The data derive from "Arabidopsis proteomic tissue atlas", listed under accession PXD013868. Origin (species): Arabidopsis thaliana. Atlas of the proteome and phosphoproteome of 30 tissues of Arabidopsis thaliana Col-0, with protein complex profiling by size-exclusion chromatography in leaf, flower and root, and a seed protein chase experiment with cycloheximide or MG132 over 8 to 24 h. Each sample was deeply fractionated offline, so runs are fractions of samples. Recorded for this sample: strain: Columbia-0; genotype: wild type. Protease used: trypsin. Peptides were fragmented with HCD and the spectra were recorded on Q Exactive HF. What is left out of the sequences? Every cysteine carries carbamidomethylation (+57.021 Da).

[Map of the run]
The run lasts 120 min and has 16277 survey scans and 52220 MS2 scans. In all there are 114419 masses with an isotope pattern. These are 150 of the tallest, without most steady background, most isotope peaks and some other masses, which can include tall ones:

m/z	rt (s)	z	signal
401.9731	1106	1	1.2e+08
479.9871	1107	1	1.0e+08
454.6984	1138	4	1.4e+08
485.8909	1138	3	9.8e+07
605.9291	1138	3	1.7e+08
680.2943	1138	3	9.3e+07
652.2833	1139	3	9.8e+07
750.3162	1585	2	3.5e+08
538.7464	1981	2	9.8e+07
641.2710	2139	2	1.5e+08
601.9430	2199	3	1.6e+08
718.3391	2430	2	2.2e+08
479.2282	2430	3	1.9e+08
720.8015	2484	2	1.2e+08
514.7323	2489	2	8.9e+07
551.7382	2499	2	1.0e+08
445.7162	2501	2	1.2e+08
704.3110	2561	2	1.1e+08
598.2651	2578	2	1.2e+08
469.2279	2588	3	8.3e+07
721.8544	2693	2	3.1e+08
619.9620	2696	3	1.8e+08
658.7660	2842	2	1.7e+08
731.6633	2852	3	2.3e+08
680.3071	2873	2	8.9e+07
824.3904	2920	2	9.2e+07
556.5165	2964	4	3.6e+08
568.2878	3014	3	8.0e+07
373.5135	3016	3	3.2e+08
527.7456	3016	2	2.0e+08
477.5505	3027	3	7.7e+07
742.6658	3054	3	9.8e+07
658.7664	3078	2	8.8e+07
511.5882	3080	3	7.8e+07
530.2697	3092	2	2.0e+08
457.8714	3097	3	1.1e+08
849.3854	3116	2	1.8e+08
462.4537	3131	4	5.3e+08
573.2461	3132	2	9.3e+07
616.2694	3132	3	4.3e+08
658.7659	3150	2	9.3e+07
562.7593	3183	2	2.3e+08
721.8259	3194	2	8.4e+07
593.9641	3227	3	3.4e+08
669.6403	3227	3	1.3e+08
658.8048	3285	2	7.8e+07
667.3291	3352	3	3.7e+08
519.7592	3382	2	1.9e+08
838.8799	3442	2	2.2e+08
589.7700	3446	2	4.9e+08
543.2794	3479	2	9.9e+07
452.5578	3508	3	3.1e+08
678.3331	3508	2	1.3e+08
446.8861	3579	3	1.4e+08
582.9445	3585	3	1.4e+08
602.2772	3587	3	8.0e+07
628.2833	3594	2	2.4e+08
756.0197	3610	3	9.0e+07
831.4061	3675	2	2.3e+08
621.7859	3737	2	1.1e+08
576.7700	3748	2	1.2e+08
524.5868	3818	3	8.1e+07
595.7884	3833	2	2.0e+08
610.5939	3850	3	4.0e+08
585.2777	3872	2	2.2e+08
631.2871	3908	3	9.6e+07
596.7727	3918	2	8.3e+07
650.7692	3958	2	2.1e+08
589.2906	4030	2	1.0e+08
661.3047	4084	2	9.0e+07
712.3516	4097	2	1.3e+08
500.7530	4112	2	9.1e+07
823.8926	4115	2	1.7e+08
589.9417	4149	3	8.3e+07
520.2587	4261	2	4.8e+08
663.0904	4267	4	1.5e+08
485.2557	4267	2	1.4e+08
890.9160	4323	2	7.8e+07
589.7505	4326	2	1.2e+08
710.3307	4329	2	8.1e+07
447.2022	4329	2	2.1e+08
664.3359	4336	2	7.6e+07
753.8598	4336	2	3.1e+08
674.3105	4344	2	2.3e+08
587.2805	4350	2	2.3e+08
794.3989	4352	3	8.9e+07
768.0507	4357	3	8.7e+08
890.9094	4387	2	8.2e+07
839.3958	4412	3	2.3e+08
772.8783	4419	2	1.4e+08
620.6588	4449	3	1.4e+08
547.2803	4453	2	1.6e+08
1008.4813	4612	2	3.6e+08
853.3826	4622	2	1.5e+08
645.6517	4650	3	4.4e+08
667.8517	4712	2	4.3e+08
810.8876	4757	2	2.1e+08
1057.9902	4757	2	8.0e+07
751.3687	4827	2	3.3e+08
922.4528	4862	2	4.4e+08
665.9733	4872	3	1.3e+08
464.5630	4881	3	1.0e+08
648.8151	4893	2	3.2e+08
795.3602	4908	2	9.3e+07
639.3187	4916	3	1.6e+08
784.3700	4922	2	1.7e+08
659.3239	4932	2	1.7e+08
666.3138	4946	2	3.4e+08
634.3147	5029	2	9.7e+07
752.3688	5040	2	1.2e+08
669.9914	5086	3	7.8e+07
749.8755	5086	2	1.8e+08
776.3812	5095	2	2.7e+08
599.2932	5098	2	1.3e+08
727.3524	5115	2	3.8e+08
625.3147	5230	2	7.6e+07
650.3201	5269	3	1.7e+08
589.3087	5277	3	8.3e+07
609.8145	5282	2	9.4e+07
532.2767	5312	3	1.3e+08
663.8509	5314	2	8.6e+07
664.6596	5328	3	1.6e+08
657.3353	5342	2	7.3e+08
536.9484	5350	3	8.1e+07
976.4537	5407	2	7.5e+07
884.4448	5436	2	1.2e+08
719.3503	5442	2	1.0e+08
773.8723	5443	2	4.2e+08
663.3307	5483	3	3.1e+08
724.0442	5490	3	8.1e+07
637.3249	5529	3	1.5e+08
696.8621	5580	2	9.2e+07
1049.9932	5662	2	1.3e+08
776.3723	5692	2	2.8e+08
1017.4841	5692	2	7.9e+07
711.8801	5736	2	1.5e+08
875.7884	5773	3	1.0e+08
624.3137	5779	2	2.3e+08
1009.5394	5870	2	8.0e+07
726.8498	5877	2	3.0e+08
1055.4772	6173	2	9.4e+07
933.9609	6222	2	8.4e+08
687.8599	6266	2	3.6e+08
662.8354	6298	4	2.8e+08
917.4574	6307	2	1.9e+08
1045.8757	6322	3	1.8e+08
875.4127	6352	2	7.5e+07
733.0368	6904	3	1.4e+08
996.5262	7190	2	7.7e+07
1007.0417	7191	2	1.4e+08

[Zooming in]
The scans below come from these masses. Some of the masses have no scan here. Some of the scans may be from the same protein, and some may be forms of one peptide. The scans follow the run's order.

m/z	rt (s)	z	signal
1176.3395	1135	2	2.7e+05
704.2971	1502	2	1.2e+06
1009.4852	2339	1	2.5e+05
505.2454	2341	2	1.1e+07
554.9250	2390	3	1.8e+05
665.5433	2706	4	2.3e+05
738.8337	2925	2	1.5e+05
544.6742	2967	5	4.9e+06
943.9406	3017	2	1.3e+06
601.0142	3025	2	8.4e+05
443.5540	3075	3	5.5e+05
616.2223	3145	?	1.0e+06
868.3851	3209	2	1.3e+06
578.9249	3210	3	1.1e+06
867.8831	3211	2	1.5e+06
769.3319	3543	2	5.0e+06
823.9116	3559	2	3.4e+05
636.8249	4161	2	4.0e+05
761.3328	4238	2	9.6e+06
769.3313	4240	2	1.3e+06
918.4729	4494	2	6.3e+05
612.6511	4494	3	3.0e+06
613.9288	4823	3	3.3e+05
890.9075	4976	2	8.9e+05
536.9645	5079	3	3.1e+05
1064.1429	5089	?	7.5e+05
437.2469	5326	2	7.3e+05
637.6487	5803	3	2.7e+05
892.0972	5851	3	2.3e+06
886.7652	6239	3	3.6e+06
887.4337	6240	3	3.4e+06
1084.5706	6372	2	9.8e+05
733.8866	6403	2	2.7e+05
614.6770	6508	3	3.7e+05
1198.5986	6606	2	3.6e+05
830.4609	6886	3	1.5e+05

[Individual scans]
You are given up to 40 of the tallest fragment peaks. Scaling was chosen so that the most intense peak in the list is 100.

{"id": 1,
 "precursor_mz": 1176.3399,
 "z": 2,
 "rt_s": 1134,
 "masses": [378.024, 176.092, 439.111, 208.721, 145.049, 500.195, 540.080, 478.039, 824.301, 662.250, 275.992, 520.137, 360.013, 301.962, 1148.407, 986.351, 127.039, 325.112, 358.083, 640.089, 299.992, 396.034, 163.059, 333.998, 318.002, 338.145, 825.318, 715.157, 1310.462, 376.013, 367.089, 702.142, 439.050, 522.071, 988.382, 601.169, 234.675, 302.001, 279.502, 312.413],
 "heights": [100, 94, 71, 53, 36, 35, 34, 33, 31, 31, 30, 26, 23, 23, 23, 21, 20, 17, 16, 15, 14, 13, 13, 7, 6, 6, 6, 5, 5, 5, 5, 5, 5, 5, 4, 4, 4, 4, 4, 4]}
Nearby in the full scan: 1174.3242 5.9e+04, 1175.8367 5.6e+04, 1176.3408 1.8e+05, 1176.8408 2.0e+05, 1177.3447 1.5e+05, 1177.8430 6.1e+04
Shortlist: no reliable match

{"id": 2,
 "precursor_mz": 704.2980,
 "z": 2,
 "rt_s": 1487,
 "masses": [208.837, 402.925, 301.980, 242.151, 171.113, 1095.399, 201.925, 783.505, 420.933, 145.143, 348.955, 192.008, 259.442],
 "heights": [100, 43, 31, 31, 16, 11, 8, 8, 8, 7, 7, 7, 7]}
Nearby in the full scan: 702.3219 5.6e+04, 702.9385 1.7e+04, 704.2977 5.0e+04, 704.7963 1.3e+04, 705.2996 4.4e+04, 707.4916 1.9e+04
Shortlist:
* LGAASDSDDNEDKA, 60%
Fragment annotation:
mz,ion
1095.399,y10
171.113,b2
242.151,b3

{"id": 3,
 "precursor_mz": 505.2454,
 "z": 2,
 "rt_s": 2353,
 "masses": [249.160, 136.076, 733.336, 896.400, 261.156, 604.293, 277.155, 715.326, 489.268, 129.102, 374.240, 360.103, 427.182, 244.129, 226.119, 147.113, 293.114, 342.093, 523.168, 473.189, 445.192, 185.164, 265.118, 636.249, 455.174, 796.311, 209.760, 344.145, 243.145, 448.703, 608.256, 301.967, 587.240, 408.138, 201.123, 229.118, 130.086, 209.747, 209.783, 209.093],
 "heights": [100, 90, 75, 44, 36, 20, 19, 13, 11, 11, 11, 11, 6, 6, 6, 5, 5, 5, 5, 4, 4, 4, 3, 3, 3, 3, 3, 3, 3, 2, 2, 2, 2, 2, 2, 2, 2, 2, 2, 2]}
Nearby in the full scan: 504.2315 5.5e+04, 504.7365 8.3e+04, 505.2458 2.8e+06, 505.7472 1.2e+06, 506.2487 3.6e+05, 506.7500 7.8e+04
Shortlist:
* LYEDDINK, 99%
Fragment annotation:
mz,ion
147.113,y1
261.156,y2
374.240,y3
489.268,y4
604.293,y5
733.336,y6
896.400,y7
448.703,y7^2+
277.155,b2
636.249,b5
129.102,y1-H2O
130.086,y1-NH3
243.145,y2-H2O
244.129,y2-NH3
715.326,y6-H2O
249.160,a2
608.256,a5
201.123,DI-CO internal
229.118,DI internal
265.118,YE-CO internal
293.114,YE internal
342.093,EDD-H2O internal
344.145,DDI internal
360.103,EDD internal
408.138,YED internal
473.189,EDDI internal
523.168,YEDD internal
136.076,Imm-Y

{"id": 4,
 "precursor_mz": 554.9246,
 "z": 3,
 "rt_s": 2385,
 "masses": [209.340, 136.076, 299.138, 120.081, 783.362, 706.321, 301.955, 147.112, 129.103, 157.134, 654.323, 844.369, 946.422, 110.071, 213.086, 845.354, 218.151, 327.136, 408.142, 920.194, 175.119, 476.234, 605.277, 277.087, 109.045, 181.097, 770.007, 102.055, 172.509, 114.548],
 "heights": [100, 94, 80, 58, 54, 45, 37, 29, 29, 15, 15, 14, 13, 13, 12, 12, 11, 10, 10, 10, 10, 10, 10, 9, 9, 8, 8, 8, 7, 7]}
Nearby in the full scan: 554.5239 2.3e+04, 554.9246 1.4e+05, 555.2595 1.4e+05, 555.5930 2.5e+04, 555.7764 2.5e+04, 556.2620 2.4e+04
Shortlist:
* FGAHSEGTGLTEEEAK, 90%
Fragment annotation:
mz,ion
147.112,y1
218.151,y2
476.234,y4
605.277,y5
706.321,y6
844.369,b9
129.103,y1-H2O
102.055,Imm-E
110.071,Imm-H
120.081,Imm-F

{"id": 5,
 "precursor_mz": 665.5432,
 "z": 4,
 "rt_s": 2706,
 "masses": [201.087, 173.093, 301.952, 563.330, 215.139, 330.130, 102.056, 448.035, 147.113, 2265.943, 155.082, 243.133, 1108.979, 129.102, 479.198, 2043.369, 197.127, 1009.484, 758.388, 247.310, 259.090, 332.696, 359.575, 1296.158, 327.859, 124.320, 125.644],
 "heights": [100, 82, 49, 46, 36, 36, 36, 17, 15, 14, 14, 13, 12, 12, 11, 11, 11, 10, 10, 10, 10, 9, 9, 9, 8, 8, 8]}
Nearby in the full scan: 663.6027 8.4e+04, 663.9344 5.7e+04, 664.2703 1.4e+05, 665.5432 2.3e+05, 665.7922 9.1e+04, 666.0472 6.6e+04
Shortlist:
* AEEIADDM(+15.99)NKM(+15.99)ELEDNDTPYRK, 90%
Fragment annotation:
mz,ion
147.113,y1
563.330,y4
332.696,y5^2+
1108.979,y18^2+
201.087,b2
330.130,b3
129.102,y1-H2O
173.093,a2
215.139,EI-CO internal
243.133,EI internal
102.056,Imm-E

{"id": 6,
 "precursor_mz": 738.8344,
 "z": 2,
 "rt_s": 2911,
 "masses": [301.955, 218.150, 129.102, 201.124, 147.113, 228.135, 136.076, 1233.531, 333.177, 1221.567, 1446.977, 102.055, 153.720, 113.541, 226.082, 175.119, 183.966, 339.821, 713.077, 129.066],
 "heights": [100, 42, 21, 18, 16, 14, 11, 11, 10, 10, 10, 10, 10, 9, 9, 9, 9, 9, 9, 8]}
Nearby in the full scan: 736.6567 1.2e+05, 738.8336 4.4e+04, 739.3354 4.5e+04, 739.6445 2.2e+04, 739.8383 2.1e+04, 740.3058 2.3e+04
Shortlist: unknown

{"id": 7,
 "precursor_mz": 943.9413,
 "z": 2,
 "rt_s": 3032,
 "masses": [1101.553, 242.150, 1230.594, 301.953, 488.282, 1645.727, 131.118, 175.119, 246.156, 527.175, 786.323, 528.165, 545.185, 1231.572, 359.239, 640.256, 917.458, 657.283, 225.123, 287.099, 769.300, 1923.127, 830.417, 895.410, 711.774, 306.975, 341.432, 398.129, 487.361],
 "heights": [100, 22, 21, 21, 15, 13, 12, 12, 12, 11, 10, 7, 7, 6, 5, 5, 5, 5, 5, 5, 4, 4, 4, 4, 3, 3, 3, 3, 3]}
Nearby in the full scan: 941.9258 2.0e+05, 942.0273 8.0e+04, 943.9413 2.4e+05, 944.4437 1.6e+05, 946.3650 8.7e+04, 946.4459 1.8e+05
Shortlist:
* LQN(+0.98)GNEEPSSENVELAR, 90%
Fragment annotation:
mz,ion
175.119,y1
246.156,y2
359.239,y3
488.282,y4
1101.553,y10
1230.594,y11
1645.727,y15
242.150,b2
657.283,b6
786.323,b7
225.123,b2-NH3
640.256,b6-NH3
769.300,b7-NH3
287.099,N(+0.98)GN internal

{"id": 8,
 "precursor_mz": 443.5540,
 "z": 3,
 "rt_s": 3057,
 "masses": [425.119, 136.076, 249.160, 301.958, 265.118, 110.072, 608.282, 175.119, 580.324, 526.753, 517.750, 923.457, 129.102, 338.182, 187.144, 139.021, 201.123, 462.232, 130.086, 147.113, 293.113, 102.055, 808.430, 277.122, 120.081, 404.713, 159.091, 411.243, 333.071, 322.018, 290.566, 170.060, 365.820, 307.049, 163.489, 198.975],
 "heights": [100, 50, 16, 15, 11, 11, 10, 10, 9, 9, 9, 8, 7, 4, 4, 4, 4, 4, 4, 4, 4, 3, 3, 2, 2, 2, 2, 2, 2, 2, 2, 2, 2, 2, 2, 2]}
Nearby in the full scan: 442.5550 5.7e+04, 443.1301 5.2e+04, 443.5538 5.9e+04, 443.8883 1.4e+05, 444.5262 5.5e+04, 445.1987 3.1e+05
Relative to scan 3, this peptide measures about 319.16 Da heavier. Shifted by that mass, divided by the ion's charge: that scan's y2 to 580.324 (y4 here), y4 to 808.430 (y6 here), y5 to 923.457 (y7 here), y7^2+ to 608.282 (y9^2+ here).
Shortlist:
* LYEDDINKYR, 99%
Fragment annotation:
mz,ion
175.119,y1
338.182,y2
580.324,y4
808.430,y6
923.457,y7
462.232,y7^2+
526.753,y8^2+
608.282,y9^2+
517.750,y8-H2O^2+
249.160,a2
265.118,YE-CO internal
293.113,YE internal
102.055,Imm-E
136.076,Imm-Y

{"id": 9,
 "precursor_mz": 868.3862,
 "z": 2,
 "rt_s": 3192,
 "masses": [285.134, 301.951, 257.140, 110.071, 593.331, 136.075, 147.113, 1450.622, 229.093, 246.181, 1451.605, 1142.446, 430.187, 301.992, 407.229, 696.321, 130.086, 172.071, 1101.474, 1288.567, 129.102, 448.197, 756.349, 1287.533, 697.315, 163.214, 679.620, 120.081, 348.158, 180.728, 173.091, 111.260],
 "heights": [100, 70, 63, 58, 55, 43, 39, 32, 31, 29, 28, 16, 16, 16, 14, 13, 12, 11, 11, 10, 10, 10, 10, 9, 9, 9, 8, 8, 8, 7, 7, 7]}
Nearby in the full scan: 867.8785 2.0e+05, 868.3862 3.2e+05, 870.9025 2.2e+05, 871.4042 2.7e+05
Shortlist:
* HFYCQYNEPSYVK as its M+1 isotope, 90%
Fragment annotation:
mz,ion
147.113,y1
246.181,y2
593.331,y5
1450.622,y11
285.134,b2
448.197,b3
129.102,y1-H2O
130.086,y1-NH3
430.187,b3-H2O
257.140,a2
110.071,Imm-H
120.081,Imm-F
136.075,Imm-Y

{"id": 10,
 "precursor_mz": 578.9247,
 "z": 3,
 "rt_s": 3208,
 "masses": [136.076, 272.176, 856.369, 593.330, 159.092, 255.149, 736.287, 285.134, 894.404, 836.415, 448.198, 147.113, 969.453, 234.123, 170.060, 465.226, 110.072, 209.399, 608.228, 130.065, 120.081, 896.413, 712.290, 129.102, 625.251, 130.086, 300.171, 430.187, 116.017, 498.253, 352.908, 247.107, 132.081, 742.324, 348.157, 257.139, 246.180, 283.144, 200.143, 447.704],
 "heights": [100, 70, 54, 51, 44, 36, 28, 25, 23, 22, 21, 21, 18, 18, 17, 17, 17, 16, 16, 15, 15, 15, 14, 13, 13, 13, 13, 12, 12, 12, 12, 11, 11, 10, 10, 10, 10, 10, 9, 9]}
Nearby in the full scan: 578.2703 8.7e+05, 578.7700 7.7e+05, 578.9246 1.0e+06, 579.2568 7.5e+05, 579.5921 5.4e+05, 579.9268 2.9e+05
Shortlist:
* HFYCQYNEPSYVK, 99%
Fragment annotation:
mz,ion
147.113,y1
246.180,y2
593.330,y5
836.415,y7
285.134,b2
448.198,b3
608.228,b4
736.287,b5
129.102,y1-H2O
130.086,y1-NH3
430.187,b3-H2O
257.139,a2
348.157,PSY internal
110.072,Imm-H
120.081,Imm-F
136.076,Imm-Y

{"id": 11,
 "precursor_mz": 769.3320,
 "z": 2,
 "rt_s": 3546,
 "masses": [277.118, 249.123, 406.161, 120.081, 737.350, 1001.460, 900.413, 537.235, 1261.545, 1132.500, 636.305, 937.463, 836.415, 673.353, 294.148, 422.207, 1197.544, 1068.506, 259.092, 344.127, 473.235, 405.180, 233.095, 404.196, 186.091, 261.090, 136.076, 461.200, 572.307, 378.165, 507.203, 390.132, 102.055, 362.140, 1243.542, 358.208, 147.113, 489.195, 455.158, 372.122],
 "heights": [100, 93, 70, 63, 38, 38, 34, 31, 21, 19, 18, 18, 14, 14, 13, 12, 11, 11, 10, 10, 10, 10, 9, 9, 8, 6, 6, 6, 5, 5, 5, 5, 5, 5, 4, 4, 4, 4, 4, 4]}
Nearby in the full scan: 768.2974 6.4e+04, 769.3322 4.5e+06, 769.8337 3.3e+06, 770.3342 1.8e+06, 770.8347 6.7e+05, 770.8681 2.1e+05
Shortlist:
* FEEMTYTVDQM(+15.99)K, 99%
Fragment annotation:
mz,ion
147.113,y1
294.148,y2
422.207,y3
537.235,y4
636.305,y5
737.350,y6
900.413,y7
1001.460,y8
1132.500,y9
1261.545,y10
277.118,b2
406.161,b3
358.208,y3-CH4SO
404.196,y3-H2O
405.180,y3-NH3
473.235,y4-CH4SO
572.307,y5-CH4SO
673.353,y6-CH4SO
836.415,y7-CH4SO
937.463,y8-CH4SO
1068.506,y9-CH4SO
1197.544,y10-CH4SO
1243.542,y10-H2O
249.123,a2
378.165,a3
233.095,MT internal
259.092,EE internal
261.090,EM internal
344.127,EMT-H2O internal
362.140,EMT internal
372.122,EEM-H2O internal
390.132,EEM internal
102.055,Imm-E
120.081,Imm-F
136.076,Imm-Y

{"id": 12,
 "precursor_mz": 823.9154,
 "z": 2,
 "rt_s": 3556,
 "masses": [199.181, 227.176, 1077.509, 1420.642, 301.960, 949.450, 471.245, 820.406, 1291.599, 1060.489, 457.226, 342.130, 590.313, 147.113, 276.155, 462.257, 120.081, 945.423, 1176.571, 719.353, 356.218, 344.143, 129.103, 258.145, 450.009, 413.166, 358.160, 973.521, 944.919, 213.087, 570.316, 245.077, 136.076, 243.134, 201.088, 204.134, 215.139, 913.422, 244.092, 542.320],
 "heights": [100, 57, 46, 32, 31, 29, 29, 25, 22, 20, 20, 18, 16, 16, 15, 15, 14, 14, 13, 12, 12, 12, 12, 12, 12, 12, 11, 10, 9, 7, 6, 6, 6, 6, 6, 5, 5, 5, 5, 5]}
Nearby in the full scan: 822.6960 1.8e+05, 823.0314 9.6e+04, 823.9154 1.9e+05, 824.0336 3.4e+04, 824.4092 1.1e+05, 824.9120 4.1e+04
Shortlist:
* LIEDVQETEQSVEK, 90%
Fragment annotation:
mz,ion
147.113,y1
276.155,y2
462.257,y4
590.313,y5
719.353,y6
820.406,y7
949.450,y8
1077.509,y9
1176.571,y10
1291.599,y11
1420.642,y12
227.176,b2
356.218,b3
471.245,b4
570.316,b5
129.103,y1-H2O
258.145,y2-H2O
199.181,a2
542.320,a5
215.139,IE-CO internal
243.134,IE internal
245.077,ED internal
344.143,EDV internal
358.160,IED internal
457.226,IEDV internal

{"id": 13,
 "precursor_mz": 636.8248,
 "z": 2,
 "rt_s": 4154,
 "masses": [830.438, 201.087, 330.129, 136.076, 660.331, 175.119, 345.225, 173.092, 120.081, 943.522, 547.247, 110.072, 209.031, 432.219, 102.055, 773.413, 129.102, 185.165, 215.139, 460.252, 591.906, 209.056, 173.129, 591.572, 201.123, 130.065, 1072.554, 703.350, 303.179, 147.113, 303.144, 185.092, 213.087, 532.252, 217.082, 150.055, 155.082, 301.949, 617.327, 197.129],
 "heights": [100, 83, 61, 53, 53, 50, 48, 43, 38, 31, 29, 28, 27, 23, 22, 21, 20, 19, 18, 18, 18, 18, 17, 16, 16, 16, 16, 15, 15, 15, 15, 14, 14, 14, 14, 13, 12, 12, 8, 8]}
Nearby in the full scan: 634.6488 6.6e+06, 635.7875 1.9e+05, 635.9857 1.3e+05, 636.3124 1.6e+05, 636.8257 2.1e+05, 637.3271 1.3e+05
Shortlist:
* AEELGLLDEQR, 99%
Fragment annotation:
mz,ion
175.119,y1
303.179,y2
432.219,y3
547.247,y4
660.331,y5
773.413,y6
830.438,y7
943.522,y8
1072.554,y9
201.087,b2
330.129,b3
173.092,a2
102.055,Imm-E

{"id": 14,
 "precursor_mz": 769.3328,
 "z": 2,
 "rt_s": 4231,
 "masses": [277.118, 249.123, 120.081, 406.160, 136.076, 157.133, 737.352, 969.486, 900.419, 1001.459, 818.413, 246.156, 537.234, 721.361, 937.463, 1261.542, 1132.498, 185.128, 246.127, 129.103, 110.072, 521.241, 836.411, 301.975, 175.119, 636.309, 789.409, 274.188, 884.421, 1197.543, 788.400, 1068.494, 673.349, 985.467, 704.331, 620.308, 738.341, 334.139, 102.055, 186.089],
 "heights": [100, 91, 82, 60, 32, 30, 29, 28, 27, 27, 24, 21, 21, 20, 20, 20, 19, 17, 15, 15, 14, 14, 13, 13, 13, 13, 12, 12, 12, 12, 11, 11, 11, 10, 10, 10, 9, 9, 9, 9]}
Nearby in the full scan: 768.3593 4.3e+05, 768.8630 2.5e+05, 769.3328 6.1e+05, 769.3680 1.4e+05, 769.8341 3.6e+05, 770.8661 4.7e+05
Same precursor as scan 11, but 11 min later. The peaks in common include that scan's b3, y4, y5, y6, y7, y8, y9 and y10.
Shortlist:
* FEEMTYTVDQM(+15.99)K, 65%
* FEEM(+15.99)TYTVDQMK, 35%
Localization is not certain.
Fragment annotation (best match):
mz,ion
537.234,y4
636.309,y5
737.352,y6
900.419,y7
1001.459,y8
1132.498,y9
1261.542,y10
277.118,b2
406.160,b3
129.103,y1-H2O
673.349,y6-CH4SO
836.411,y7-CH4SO
937.463,y8-CH4SO
1197.543,y10-CH4SO
249.123,a2
102.055,Imm-E
120.081,Imm-F
136.076,Imm-Y

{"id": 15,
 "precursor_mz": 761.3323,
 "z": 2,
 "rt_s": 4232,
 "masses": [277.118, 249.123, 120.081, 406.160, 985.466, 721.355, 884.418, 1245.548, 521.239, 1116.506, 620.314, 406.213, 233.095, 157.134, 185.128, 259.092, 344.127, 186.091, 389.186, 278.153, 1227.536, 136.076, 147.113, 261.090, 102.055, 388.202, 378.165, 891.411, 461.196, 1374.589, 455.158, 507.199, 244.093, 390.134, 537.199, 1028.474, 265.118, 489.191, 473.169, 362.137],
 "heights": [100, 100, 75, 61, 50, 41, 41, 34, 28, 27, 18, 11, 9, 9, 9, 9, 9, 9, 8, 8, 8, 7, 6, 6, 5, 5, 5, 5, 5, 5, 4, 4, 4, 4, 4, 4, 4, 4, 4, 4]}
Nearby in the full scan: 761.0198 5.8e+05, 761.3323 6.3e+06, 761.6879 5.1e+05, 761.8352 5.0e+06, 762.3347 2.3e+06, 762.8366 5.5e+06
Compared with scan 11, the neutral mass is about 16.00 Da lighter. Shared peaks include that scan's b2, b3 and y1. Moved by the same mass: scan 11's y2 to 278.153, y3 to 406.213, y4 to 521.239, y6 to 721.355, y7 to 884.418.
Shortlist:
* FEEMTYTVDQMK, 99%
Fragment annotation:
mz,ion
147.113,y1
278.153,y2
406.213,y3
521.239,y4
721.355,y6
884.418,y7
985.466,y8
1116.506,y9
1245.548,y10
1374.589,y11
277.118,b2
406.160,b3
537.199,b4
388.202,y3-H2O
389.186,y3-NH3
1227.536,y10-H2O
249.123,a2
378.165,a3
233.095,MT internal
244.093,DQ internal
259.092,EE internal
261.090,EM internal
265.118,TY internal
344.127,EMT-H2O internal
362.137,EMT internal
390.134,EEM internal
102.055,Imm-E
120.081,Imm-F
136.076,Imm-Y

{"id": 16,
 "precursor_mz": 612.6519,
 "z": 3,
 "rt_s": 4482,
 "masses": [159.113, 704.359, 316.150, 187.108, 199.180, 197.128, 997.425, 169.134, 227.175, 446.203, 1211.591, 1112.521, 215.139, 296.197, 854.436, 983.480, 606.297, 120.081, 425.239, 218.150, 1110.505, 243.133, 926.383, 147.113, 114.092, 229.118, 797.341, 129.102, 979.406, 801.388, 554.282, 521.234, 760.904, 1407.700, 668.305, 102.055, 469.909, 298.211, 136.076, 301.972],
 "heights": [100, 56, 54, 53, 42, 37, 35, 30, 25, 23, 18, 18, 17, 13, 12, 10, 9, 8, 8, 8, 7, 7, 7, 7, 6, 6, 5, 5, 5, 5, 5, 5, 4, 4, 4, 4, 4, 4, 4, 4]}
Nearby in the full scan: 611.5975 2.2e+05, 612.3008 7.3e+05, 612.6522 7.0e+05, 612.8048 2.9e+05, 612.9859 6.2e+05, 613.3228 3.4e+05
Shortlist:
* SVEIPVVEEGEEHALAK, 99%
Fragment annotation:
mz,ion
147.113,y1
218.150,y2
854.436,y8
983.480,y9
1112.521,y10
1211.591,y11
606.297,y11^2+
1407.700,y13
704.359,y13^2+
760.904,y14^2+
187.108,b2
316.150,b3
129.102,y1-H2O
159.113,a2
169.134,PV-CO internal
197.128,PV internal
215.139,EI-CO internal
229.118,VE internal
243.133,EI internal
296.197,PVV internal
425.239,PVVE internal
554.282,PVVEE internal
102.055,Imm-E

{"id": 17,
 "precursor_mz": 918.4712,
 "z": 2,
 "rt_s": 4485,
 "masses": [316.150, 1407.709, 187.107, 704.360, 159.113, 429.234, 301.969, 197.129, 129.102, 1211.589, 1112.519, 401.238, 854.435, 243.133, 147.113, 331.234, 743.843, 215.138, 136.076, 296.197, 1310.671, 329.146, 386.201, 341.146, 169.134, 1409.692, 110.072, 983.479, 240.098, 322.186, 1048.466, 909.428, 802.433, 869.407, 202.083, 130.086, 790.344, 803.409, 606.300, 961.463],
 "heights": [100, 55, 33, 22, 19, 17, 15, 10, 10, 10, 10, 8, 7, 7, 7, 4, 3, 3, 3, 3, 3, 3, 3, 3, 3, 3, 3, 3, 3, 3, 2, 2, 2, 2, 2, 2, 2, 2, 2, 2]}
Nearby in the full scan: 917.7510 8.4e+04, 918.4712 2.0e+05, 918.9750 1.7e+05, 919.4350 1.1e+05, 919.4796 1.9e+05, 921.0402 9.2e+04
The same neutral mass as scan 16, at another charge and at about the same time. Shared peaks include scan 16's y1, y8, y9, y10, y11, y11^2+, y13 and y13^2+.
Shortlist:
* SVEIPVVEEGEEHALAK, 99%
Fragment annotation:
mz,ion
147.113,y1
331.234,y3
854.435,y8
983.479,y9
1112.519,y10
1211.589,y11
606.300,y11^2+
1407.709,y13
704.360,y13^2+
187.107,b2
316.150,b3
429.234,b4
129.102,y1-H2O
130.086,y1-NH3
159.113,a2
401.238,a4
169.134,PV-CO internal
197.129,PV internal
215.138,EI-CO internal
243.133,EI internal
296.197,PVV internal
322.186,HAL internal
110.072,Imm-H

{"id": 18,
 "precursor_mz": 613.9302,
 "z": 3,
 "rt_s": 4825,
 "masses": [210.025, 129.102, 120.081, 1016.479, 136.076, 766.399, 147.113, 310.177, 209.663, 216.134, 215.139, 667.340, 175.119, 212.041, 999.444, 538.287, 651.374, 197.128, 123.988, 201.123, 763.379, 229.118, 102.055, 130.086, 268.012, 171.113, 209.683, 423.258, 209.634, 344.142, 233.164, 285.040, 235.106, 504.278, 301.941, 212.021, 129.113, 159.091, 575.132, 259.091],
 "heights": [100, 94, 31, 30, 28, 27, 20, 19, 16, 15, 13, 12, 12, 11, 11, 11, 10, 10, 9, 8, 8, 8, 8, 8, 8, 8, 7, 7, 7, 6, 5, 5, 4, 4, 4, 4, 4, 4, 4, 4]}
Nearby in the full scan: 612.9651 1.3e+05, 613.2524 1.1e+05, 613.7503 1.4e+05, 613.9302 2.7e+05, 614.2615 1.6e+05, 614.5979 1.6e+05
Shortlist:
* SKEESDDKFW(+31.99)DFM(+15.99)K, 30%
Fragment annotation:
mz,ion
147.113,y1
216.134,b2
129.102,y1-H2O
130.086,y1-NH3
102.055,Imm-E
120.081,Imm-F
159.091,Imm-W

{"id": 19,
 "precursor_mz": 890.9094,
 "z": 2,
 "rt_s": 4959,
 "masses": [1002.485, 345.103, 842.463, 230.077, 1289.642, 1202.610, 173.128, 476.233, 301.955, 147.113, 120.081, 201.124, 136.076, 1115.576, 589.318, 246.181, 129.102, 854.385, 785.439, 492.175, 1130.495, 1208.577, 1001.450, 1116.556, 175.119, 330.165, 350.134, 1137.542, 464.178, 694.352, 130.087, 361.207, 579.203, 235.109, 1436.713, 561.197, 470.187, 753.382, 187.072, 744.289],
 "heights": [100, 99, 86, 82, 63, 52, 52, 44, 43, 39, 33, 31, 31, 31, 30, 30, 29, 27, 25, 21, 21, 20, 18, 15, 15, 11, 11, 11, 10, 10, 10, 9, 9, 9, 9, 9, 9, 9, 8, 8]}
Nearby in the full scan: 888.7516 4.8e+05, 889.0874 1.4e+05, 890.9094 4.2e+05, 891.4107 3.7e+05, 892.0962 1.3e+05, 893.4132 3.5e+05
Shortlist:
* NDDFSSLCGPVIDDVK, 99%
Fragment annotation:
mz,ion
147.113,y1
246.181,y2
361.207,y3
476.233,y4
589.318,y5
785.439,y7
842.463,y8
1002.485,y9
1115.576,y10
1202.610,y11
1289.642,y12
1436.713,y13
230.077,b2
345.103,b3
492.175,b4
579.203,b5
129.102,y1-H2O
130.087,y1-NH3
561.197,b5-H2O
464.178,a4
173.128,SL-CO internal
201.124,SL internal
235.109,FS internal
350.134,DFS internal
120.081,Imm-F

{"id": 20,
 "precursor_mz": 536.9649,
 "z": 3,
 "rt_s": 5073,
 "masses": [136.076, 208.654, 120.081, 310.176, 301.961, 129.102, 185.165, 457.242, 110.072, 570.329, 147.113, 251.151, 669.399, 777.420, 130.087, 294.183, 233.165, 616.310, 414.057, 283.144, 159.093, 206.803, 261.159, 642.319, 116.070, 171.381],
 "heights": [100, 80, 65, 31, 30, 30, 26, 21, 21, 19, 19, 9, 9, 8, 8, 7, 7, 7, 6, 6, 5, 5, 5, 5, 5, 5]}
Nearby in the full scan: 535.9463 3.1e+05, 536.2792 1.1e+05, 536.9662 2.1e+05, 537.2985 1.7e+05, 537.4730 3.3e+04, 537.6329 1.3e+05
Shortlist:
* LVLHDQAYVLFYK, 99%
Fragment annotation:
mz,ion
147.113,y1
310.176,y2
457.242,y3
570.329,y4
669.399,y5
642.319,y10^2+
777.420,b7
129.102,y1-H2O
130.087,y1-NH3
185.165,a2
233.165,LF-CO internal
251.151,LH internal
261.159,LF internal
110.072,Imm-H
120.081,Imm-F
136.076,Imm-Y

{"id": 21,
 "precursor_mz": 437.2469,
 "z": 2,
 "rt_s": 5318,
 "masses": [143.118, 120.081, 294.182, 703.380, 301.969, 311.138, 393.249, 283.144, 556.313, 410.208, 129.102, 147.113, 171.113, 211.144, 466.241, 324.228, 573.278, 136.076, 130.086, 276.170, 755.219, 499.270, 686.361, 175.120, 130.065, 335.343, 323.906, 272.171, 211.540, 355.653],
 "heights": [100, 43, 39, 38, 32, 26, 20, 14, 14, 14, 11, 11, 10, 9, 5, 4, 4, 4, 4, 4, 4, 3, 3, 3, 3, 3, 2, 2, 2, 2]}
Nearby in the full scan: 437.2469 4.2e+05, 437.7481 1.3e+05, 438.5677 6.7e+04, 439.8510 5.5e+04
Shortlist:
* GIFYVFK, 99%
Fragment annotation:
mz,ion
147.113,y1
294.182,y2
393.249,y3
556.313,y4
703.380,y5
171.113,b2
129.102,y1-H2O
130.086,y1-NH3
276.170,y2-H2O
686.361,y5-NH3
143.118,a2
283.144,FY-CO internal
311.138,FY internal
410.208,FYV internal
120.081,Imm-F
136.076,Imm-Y

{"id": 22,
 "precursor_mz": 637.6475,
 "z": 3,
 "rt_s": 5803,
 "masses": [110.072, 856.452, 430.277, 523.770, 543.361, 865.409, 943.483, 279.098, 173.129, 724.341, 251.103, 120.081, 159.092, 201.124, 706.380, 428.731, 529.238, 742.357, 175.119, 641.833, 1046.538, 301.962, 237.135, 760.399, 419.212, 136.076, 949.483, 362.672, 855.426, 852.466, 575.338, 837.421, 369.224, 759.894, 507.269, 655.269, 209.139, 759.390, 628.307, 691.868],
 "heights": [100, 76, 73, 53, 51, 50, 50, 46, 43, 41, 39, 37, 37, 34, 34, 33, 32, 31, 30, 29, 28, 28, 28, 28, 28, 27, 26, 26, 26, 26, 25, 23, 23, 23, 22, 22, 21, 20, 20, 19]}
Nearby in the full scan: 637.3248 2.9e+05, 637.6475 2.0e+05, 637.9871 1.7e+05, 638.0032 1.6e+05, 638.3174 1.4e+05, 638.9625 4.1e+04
Shortlist:
* SIDDHSPLPGWMVESLK, 90%
Fragment annotation:
mz,ion
575.338,y5
706.380,y6
949.483,y8
1046.538,y9
523.770,y9^2+
201.124,b2
655.269,b6
865.409,b8
173.129,a2
110.072,Imm-H
159.092,Imm-W

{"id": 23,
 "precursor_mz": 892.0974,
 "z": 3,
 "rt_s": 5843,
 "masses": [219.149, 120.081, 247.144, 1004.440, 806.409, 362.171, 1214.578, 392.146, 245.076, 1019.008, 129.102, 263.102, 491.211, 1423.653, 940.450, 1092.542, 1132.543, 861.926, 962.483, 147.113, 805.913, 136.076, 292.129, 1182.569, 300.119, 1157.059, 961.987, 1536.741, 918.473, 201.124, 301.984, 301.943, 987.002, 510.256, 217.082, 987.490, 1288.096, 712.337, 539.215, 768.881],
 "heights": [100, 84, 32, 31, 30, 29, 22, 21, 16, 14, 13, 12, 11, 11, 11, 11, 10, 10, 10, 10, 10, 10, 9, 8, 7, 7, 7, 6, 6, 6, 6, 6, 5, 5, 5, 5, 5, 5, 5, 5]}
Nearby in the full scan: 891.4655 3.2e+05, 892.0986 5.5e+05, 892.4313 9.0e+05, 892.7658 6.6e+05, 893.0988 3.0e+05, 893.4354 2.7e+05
Shortlist:
* VFDEFNSLSVIYQKPSYM(+15.99)FTDK, 99%
Fragment annotation:
mz,ion
147.113,y1
510.256,y4
1004.440,y8
1132.543,y9
1423.653,y11
712.337,y11^2+
1536.741,y12
768.881,y12^2+
861.926,y14^2+
918.473,y15^2+
961.987,y16^2+
1019.008,y17^2+
1092.542,y18^2+
1157.059,y19^2+
1214.578,y20^2+
1288.096,y21^2+
247.144,b2
362.171,b3
491.211,b4
129.102,y1-H2O
987.002,y17-CH4SO^2+
1182.569,y20-CH4SO^2+
219.149,a2
201.124,SL internal
217.082,TD internal
245.076,DE internal
263.102,FD internal
292.129,YQ internal
392.146,FDE internal
539.215,FDEF internal
120.081,Imm-F
136.076,Imm-Y
962.483,y16^2+ M+1

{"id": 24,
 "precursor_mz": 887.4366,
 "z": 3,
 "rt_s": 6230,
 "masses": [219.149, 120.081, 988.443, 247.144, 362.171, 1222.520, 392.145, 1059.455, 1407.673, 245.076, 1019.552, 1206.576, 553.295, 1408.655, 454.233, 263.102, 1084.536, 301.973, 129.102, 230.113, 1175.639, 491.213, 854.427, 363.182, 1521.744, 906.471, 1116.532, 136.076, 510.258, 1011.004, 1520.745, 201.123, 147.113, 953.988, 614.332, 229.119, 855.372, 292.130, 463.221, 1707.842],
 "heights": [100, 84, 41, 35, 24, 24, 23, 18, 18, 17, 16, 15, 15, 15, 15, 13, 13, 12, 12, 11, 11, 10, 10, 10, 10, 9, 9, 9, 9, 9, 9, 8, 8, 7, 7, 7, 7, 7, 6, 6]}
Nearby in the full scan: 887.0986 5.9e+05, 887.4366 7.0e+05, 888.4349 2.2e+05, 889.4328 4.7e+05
Shortlist:
* VFDEFNSLSVIYQKPSYMFTDK as its M+2 isotope, 99%
Fragment annotation:
mz,ion
147.113,y1
510.258,y4
988.443,y8
1116.532,y9
1520.745,y12
953.988,y16^2+
1011.004,y17^2+
1084.536,y18^2+
1206.576,y20^2+
247.144,b2
362.171,b3
491.213,b4
129.102,y1-H2O
219.149,a2
463.221,a4
201.123,SL internal
245.076,DE internal
263.102,FD internal
292.130,YQ internal
392.145,FDE internal
120.081,Imm-F
136.076,Imm-Y
1521.744,y12 M+1

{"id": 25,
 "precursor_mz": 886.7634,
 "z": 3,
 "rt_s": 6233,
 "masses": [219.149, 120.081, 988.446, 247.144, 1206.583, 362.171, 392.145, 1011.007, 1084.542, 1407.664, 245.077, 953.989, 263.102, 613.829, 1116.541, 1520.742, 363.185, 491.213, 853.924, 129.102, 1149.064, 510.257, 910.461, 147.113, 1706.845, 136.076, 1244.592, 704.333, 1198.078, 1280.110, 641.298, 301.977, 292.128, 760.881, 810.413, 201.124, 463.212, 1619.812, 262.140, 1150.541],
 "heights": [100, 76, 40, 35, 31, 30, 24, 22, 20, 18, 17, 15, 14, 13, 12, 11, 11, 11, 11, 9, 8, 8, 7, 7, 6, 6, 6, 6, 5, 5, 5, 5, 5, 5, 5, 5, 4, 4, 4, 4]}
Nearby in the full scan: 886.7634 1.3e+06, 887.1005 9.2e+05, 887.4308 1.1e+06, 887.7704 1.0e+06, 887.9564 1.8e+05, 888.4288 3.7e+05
Against scan 23, this peptide measures about 16.00 Da lighter. Shared peaks include scan 23's b2, b3, b4, y1 and y4. Shifted by that mass, divided by the ion's charge: scan 23's y8 to 988.446, y9 to 1116.541, y11 to 1407.664, y11^2+ to 704.333, y12 to 1520.742.
Shortlist:
* VFDEFNSLSVIYQKPSYMFTDK, 99%
Fragment annotation:
mz,ion
147.113,y1
262.140,y2
363.185,y3
510.257,y4
641.298,y5
988.446,y8
1116.541,y9
1244.592,y10
1407.664,y11
704.333,y11^2+
1520.742,y12
760.881,y12^2+
1619.812,y13
810.413,y13^2+
1706.845,y14
853.924,y14^2+
910.461,y15^2+
953.989,y16^2+
1011.007,y17^2+
1084.542,y18^2+
1149.064,y19^2+
1206.583,y20^2+
1280.110,y21^2+
247.144,b2
362.171,b3
491.213,b4
129.102,y1-H2O
219.149,a2
201.124,SL internal
245.077,DE internal
263.102,FD internal
292.128,YQ internal
392.145,FDE internal
120.081,Imm-F
136.076,Imm-Y

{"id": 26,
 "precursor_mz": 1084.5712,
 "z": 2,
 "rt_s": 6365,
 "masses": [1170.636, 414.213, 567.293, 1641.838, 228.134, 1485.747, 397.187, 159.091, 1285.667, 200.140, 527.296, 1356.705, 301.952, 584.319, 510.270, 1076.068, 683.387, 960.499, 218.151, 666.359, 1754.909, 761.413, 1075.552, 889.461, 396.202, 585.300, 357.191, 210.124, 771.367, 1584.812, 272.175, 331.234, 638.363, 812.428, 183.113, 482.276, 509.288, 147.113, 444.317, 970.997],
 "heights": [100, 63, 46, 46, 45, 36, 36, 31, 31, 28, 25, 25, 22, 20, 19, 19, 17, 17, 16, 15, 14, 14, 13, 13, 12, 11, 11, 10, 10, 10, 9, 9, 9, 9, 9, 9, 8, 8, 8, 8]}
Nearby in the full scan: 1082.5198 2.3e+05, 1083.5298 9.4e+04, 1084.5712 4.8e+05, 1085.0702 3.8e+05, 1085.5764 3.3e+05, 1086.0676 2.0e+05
Shortlist:
* QVWLGVEADPLAQSDDLLAK, 99%
Fragment annotation:
mz,ion
147.113,y1
218.151,y2
331.234,y3
444.317,y4
761.413,y7
889.461,y8
960.499,y9
1170.636,y11
1285.667,y12
1356.705,y13
1485.747,y14
1584.812,y15
1641.838,y16
1754.909,y17
970.997,y18^2+
228.134,b2
414.213,b3
527.296,b4
584.319,b5
683.387,b6
812.428,b7
210.124,b2-H2O
396.202,b3-H2O
397.187,b3-NH3
509.288,b4-H2O
510.270,b4-NH3
567.293,b5-NH3
666.359,b6-NH3
200.140,a2
1075.552,parent-H2O^2+
357.191,WLG internal
159.091,Imm-W

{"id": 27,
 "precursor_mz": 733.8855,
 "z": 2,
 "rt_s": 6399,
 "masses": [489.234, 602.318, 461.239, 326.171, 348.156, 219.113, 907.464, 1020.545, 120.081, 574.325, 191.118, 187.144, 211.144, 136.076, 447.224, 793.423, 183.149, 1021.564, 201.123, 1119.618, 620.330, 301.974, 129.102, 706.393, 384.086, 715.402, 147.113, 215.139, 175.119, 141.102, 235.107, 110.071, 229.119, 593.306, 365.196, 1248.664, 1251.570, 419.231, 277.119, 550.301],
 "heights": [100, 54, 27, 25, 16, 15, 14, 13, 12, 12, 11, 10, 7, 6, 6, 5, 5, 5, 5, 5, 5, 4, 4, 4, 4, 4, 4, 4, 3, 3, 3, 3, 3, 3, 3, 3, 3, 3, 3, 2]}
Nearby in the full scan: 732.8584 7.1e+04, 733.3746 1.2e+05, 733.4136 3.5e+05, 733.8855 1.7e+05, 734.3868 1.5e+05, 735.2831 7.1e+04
Shortlist:
* AFEVLNSLEVW(+3.99)R, 90%
Fragment annotation:
mz,ion
175.119,y1
365.196,y2
593.306,y4
706.393,y5
793.423,y6
907.464,y7
1020.545,y8
1119.618,y9
1248.664,y10
219.113,b2
348.156,b3
447.224,b4
191.118,a2
419.231,a4
120.081,Imm-F

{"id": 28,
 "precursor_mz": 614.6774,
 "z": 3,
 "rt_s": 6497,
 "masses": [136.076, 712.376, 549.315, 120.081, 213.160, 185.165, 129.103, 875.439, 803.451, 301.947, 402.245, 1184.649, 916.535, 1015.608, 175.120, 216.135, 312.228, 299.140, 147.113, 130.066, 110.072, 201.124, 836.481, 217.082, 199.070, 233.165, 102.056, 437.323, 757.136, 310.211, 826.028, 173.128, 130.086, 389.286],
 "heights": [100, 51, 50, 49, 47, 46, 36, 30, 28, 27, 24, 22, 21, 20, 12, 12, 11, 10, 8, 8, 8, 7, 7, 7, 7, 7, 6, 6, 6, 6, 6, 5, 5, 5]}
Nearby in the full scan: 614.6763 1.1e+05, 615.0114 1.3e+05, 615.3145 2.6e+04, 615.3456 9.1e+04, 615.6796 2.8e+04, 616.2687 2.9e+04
Shortlist:
* ESLLSKPVIYYFLNR, 99%
Fragment annotation:
mz,ion
175.120,y1
402.245,y3
549.315,y4
712.376,y5
875.439,y6
1184.649,y9
217.082,b2
199.070,b2-H2O
836.481,b8-H2O
102.056,a1
173.128,SL-CO internal
185.165,VI-CO internal
201.124,SL internal
213.160,VI internal
216.135,SK internal
310.211,PVI internal
120.081,Imm-F
136.076,Imm-Y

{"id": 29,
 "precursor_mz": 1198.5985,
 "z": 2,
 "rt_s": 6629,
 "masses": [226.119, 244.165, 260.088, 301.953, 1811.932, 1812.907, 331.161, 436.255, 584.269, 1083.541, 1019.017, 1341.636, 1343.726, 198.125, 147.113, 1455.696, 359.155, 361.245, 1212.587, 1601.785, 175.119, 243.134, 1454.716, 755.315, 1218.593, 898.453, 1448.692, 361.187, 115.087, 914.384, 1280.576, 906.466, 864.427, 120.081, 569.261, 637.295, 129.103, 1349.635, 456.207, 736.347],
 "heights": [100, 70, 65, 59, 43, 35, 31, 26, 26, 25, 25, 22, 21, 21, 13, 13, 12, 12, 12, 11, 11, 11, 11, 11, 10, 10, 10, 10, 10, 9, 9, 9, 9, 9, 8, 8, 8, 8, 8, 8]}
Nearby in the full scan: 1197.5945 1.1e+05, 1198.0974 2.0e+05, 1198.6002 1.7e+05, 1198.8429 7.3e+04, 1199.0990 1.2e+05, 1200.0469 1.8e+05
Shortlist:
* SGDVPQPIFLEEGQEFNFTIK as its M+1 isotope, 99%
Fragment annotation:
mz,ion
147.113,y1
361.245,y3
898.453,y7
1083.541,y9
1212.587,y10
1341.636,y11
1454.716,y12
1601.785,y13
1811.932,y15
906.466,y15^2+
1019.017,y17^2+
260.088,b3
359.155,b4
456.207,b5
584.269,b6
129.103,y1-H2O
331.161,a4
436.255,PQPI internal
120.081,Imm-F

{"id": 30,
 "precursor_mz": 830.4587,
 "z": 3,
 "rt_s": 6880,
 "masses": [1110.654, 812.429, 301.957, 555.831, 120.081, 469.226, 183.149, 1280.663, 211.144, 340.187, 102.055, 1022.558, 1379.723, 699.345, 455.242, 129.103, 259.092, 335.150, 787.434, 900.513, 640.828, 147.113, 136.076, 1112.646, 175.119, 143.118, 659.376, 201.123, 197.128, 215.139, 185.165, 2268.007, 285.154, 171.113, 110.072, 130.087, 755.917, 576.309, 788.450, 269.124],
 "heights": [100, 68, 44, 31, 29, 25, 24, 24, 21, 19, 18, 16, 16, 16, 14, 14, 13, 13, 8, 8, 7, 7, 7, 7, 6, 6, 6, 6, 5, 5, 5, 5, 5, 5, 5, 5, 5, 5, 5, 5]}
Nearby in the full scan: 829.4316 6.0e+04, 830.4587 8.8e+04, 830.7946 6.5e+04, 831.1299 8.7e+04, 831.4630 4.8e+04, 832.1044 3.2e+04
Shortlist:
* RGDLGAELPIEEVPLLQEEIIR, 99%
Fragment annotation:
mz,ion
175.119,y1
659.376,y5
787.434,y6
900.513,y7
1110.654,y9
555.831,y9^2+
699.345,b7
812.429,b8
455.242,b9^2+
1022.558,b10
576.309,b11^2+
1280.663,b12
640.828,b12^2+
1379.723,b13
143.118,LG-CO internal
171.113,LG internal
183.149,LP-CO internal
197.128,VP internal
211.144,LP internal
259.092,EE internal
340.187,ELP internal
102.055,Imm-E

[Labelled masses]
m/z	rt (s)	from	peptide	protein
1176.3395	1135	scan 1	not assigned	-
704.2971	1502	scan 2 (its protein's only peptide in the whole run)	LGAASDSDDNEDKA (uncertain)	URGT6, if the peptide is right (rests on one peptide)
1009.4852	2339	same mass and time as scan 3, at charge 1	LYEDDINK	TIF3C1
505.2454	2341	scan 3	LYEDDINK	TIF3C1
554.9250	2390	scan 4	FGAHSEGTGLTEEEAK	1-acylglycerol-3-phosphate O-acyltransferase (A0A7G2F711)
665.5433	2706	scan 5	AEEIADDM(+15.99)NKM(+15.99)ELEDNDTPYRK	TIC56
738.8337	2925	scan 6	not assigned	-
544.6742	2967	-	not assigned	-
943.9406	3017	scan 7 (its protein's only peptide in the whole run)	LQN(+0.98)GNEEPSSENVELAR	KLCR3 (rests on one peptide)
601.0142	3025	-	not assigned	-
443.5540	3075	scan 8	LYEDDINKYR	TIF3C1
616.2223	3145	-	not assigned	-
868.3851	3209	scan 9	HFYCQYNEPSYVK as its M+1 isotope	BETAA-AD
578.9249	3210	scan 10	HFYCQYNEPSYVK	BETAA-AD
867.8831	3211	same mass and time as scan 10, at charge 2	HFYCQYNEPSYVK	BETAA-AD
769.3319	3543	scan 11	FEEMTYTVDQM(+15.99)K	TIF3C1
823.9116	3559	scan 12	LIEDVQETEQSVEK	1-acylglycerol-3-phosphate O-acyltransferase (A0A7G2F711)
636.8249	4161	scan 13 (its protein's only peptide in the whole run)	AEELGLLDEQR	NUF2 (rests on one peptide)
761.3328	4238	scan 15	FEEMTYTVDQMK	TIF3C1
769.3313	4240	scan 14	FEEMTYTVDQM(+15.99)K (site uncertain)	TIF3C1
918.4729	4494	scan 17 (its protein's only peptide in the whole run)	SVEIPVVEEGEEHALAK	KLCR3 (rests on one peptide)
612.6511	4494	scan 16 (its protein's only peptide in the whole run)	SVEIPVVEEGEEHALAK	KLCR3 (rests on one peptide)
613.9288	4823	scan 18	SKEESDDKFW(+31.99)DFM(+15.99)K (only a guess)	TIC56, if the peptide is right
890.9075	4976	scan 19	NDDFSSLCGPVIDDVK	BDX
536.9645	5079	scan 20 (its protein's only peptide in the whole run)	LVLHDQAYVLFYK	UBP24 (rests on one peptide)
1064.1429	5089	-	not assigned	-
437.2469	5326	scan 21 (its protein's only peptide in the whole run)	GIFYVFK	At5g10770 (rests on one peptide)
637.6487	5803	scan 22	SIDDHSPLPGWMVESLK	BDX
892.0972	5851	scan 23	VFDEFNSLSVIYQKPSYM(+15.99)FTDK	BETAA-AD
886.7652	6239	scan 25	VFDEFNSLSVIYQKPSYMFTDK	BETAA-AD
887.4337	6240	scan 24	VFDEFNSLSVIYQKPSYMFTDK as its M+2 isotope	BETAA-AD
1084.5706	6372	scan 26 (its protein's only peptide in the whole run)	QVWLGVEADPLAQSDDLLAK	Protein RETICULATA-RELATED 1, chloroplastic (A0A654G4D5) (rests on one peptide)
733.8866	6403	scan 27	AFEVLNSLEVW(+3.99)R	TIF3C1
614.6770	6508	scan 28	ESLLSKPVIYYFLNR	BETAA-AD
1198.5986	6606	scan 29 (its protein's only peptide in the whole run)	SGDVPQPIFLEEGQEFNFTIK as its M+1 isotope	PKP3 (rests on one peptide)
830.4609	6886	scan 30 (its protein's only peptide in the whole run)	RGDLGAELPIEEVPLLQEEIIR	PKP3 (rests on one peptide)

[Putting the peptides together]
- Scans 3, 8, 11, 14, 15 and 27: 4 peptides of Eukaryotic translation initiation factor 3 subunit C (TIF3C1, O49160). These scans cover residues 60-71, 154-163 and 683-694 of its 900 residues.
- Scans 4 and 12: 2 peptides of 1-acylglycerol-3-phosphate O-acyltransferase (AT9943_LOCUS16517, A0A7G2F711). These scans cover residues 272-287 and 969-982 of its 1414 residues.
- Scans 7, 16 and 17: 2 peptides of Protein KINESIN LIGHT CHAIN-RELATED 3 (KLCR3, F4HSX9). These scans cover residues 132-148 and 218-234 of its 650 residues.
- Scans 9, 10, 23, 24, 25 and 28: 3 peptides of Beta-adaptin-like protein A (BETAA-AD, Q9LDK9). These scans cover residues 218-232, 343-355 and 583-604 of its 841 residues.
- Scans 19 and 22: 2 peptides of Protein BIIDXI (BDX, Q8LAR0). These scans cover residues 219-235 and 343-358 of its 365 residues.
- Scans 29 and 30: 2 peptides of Plastidial pyruvate kinase 3, chloroplastic (PKP3, Q93Z53). These scans cover residues 172-192 and 338-359 of its 571 residues.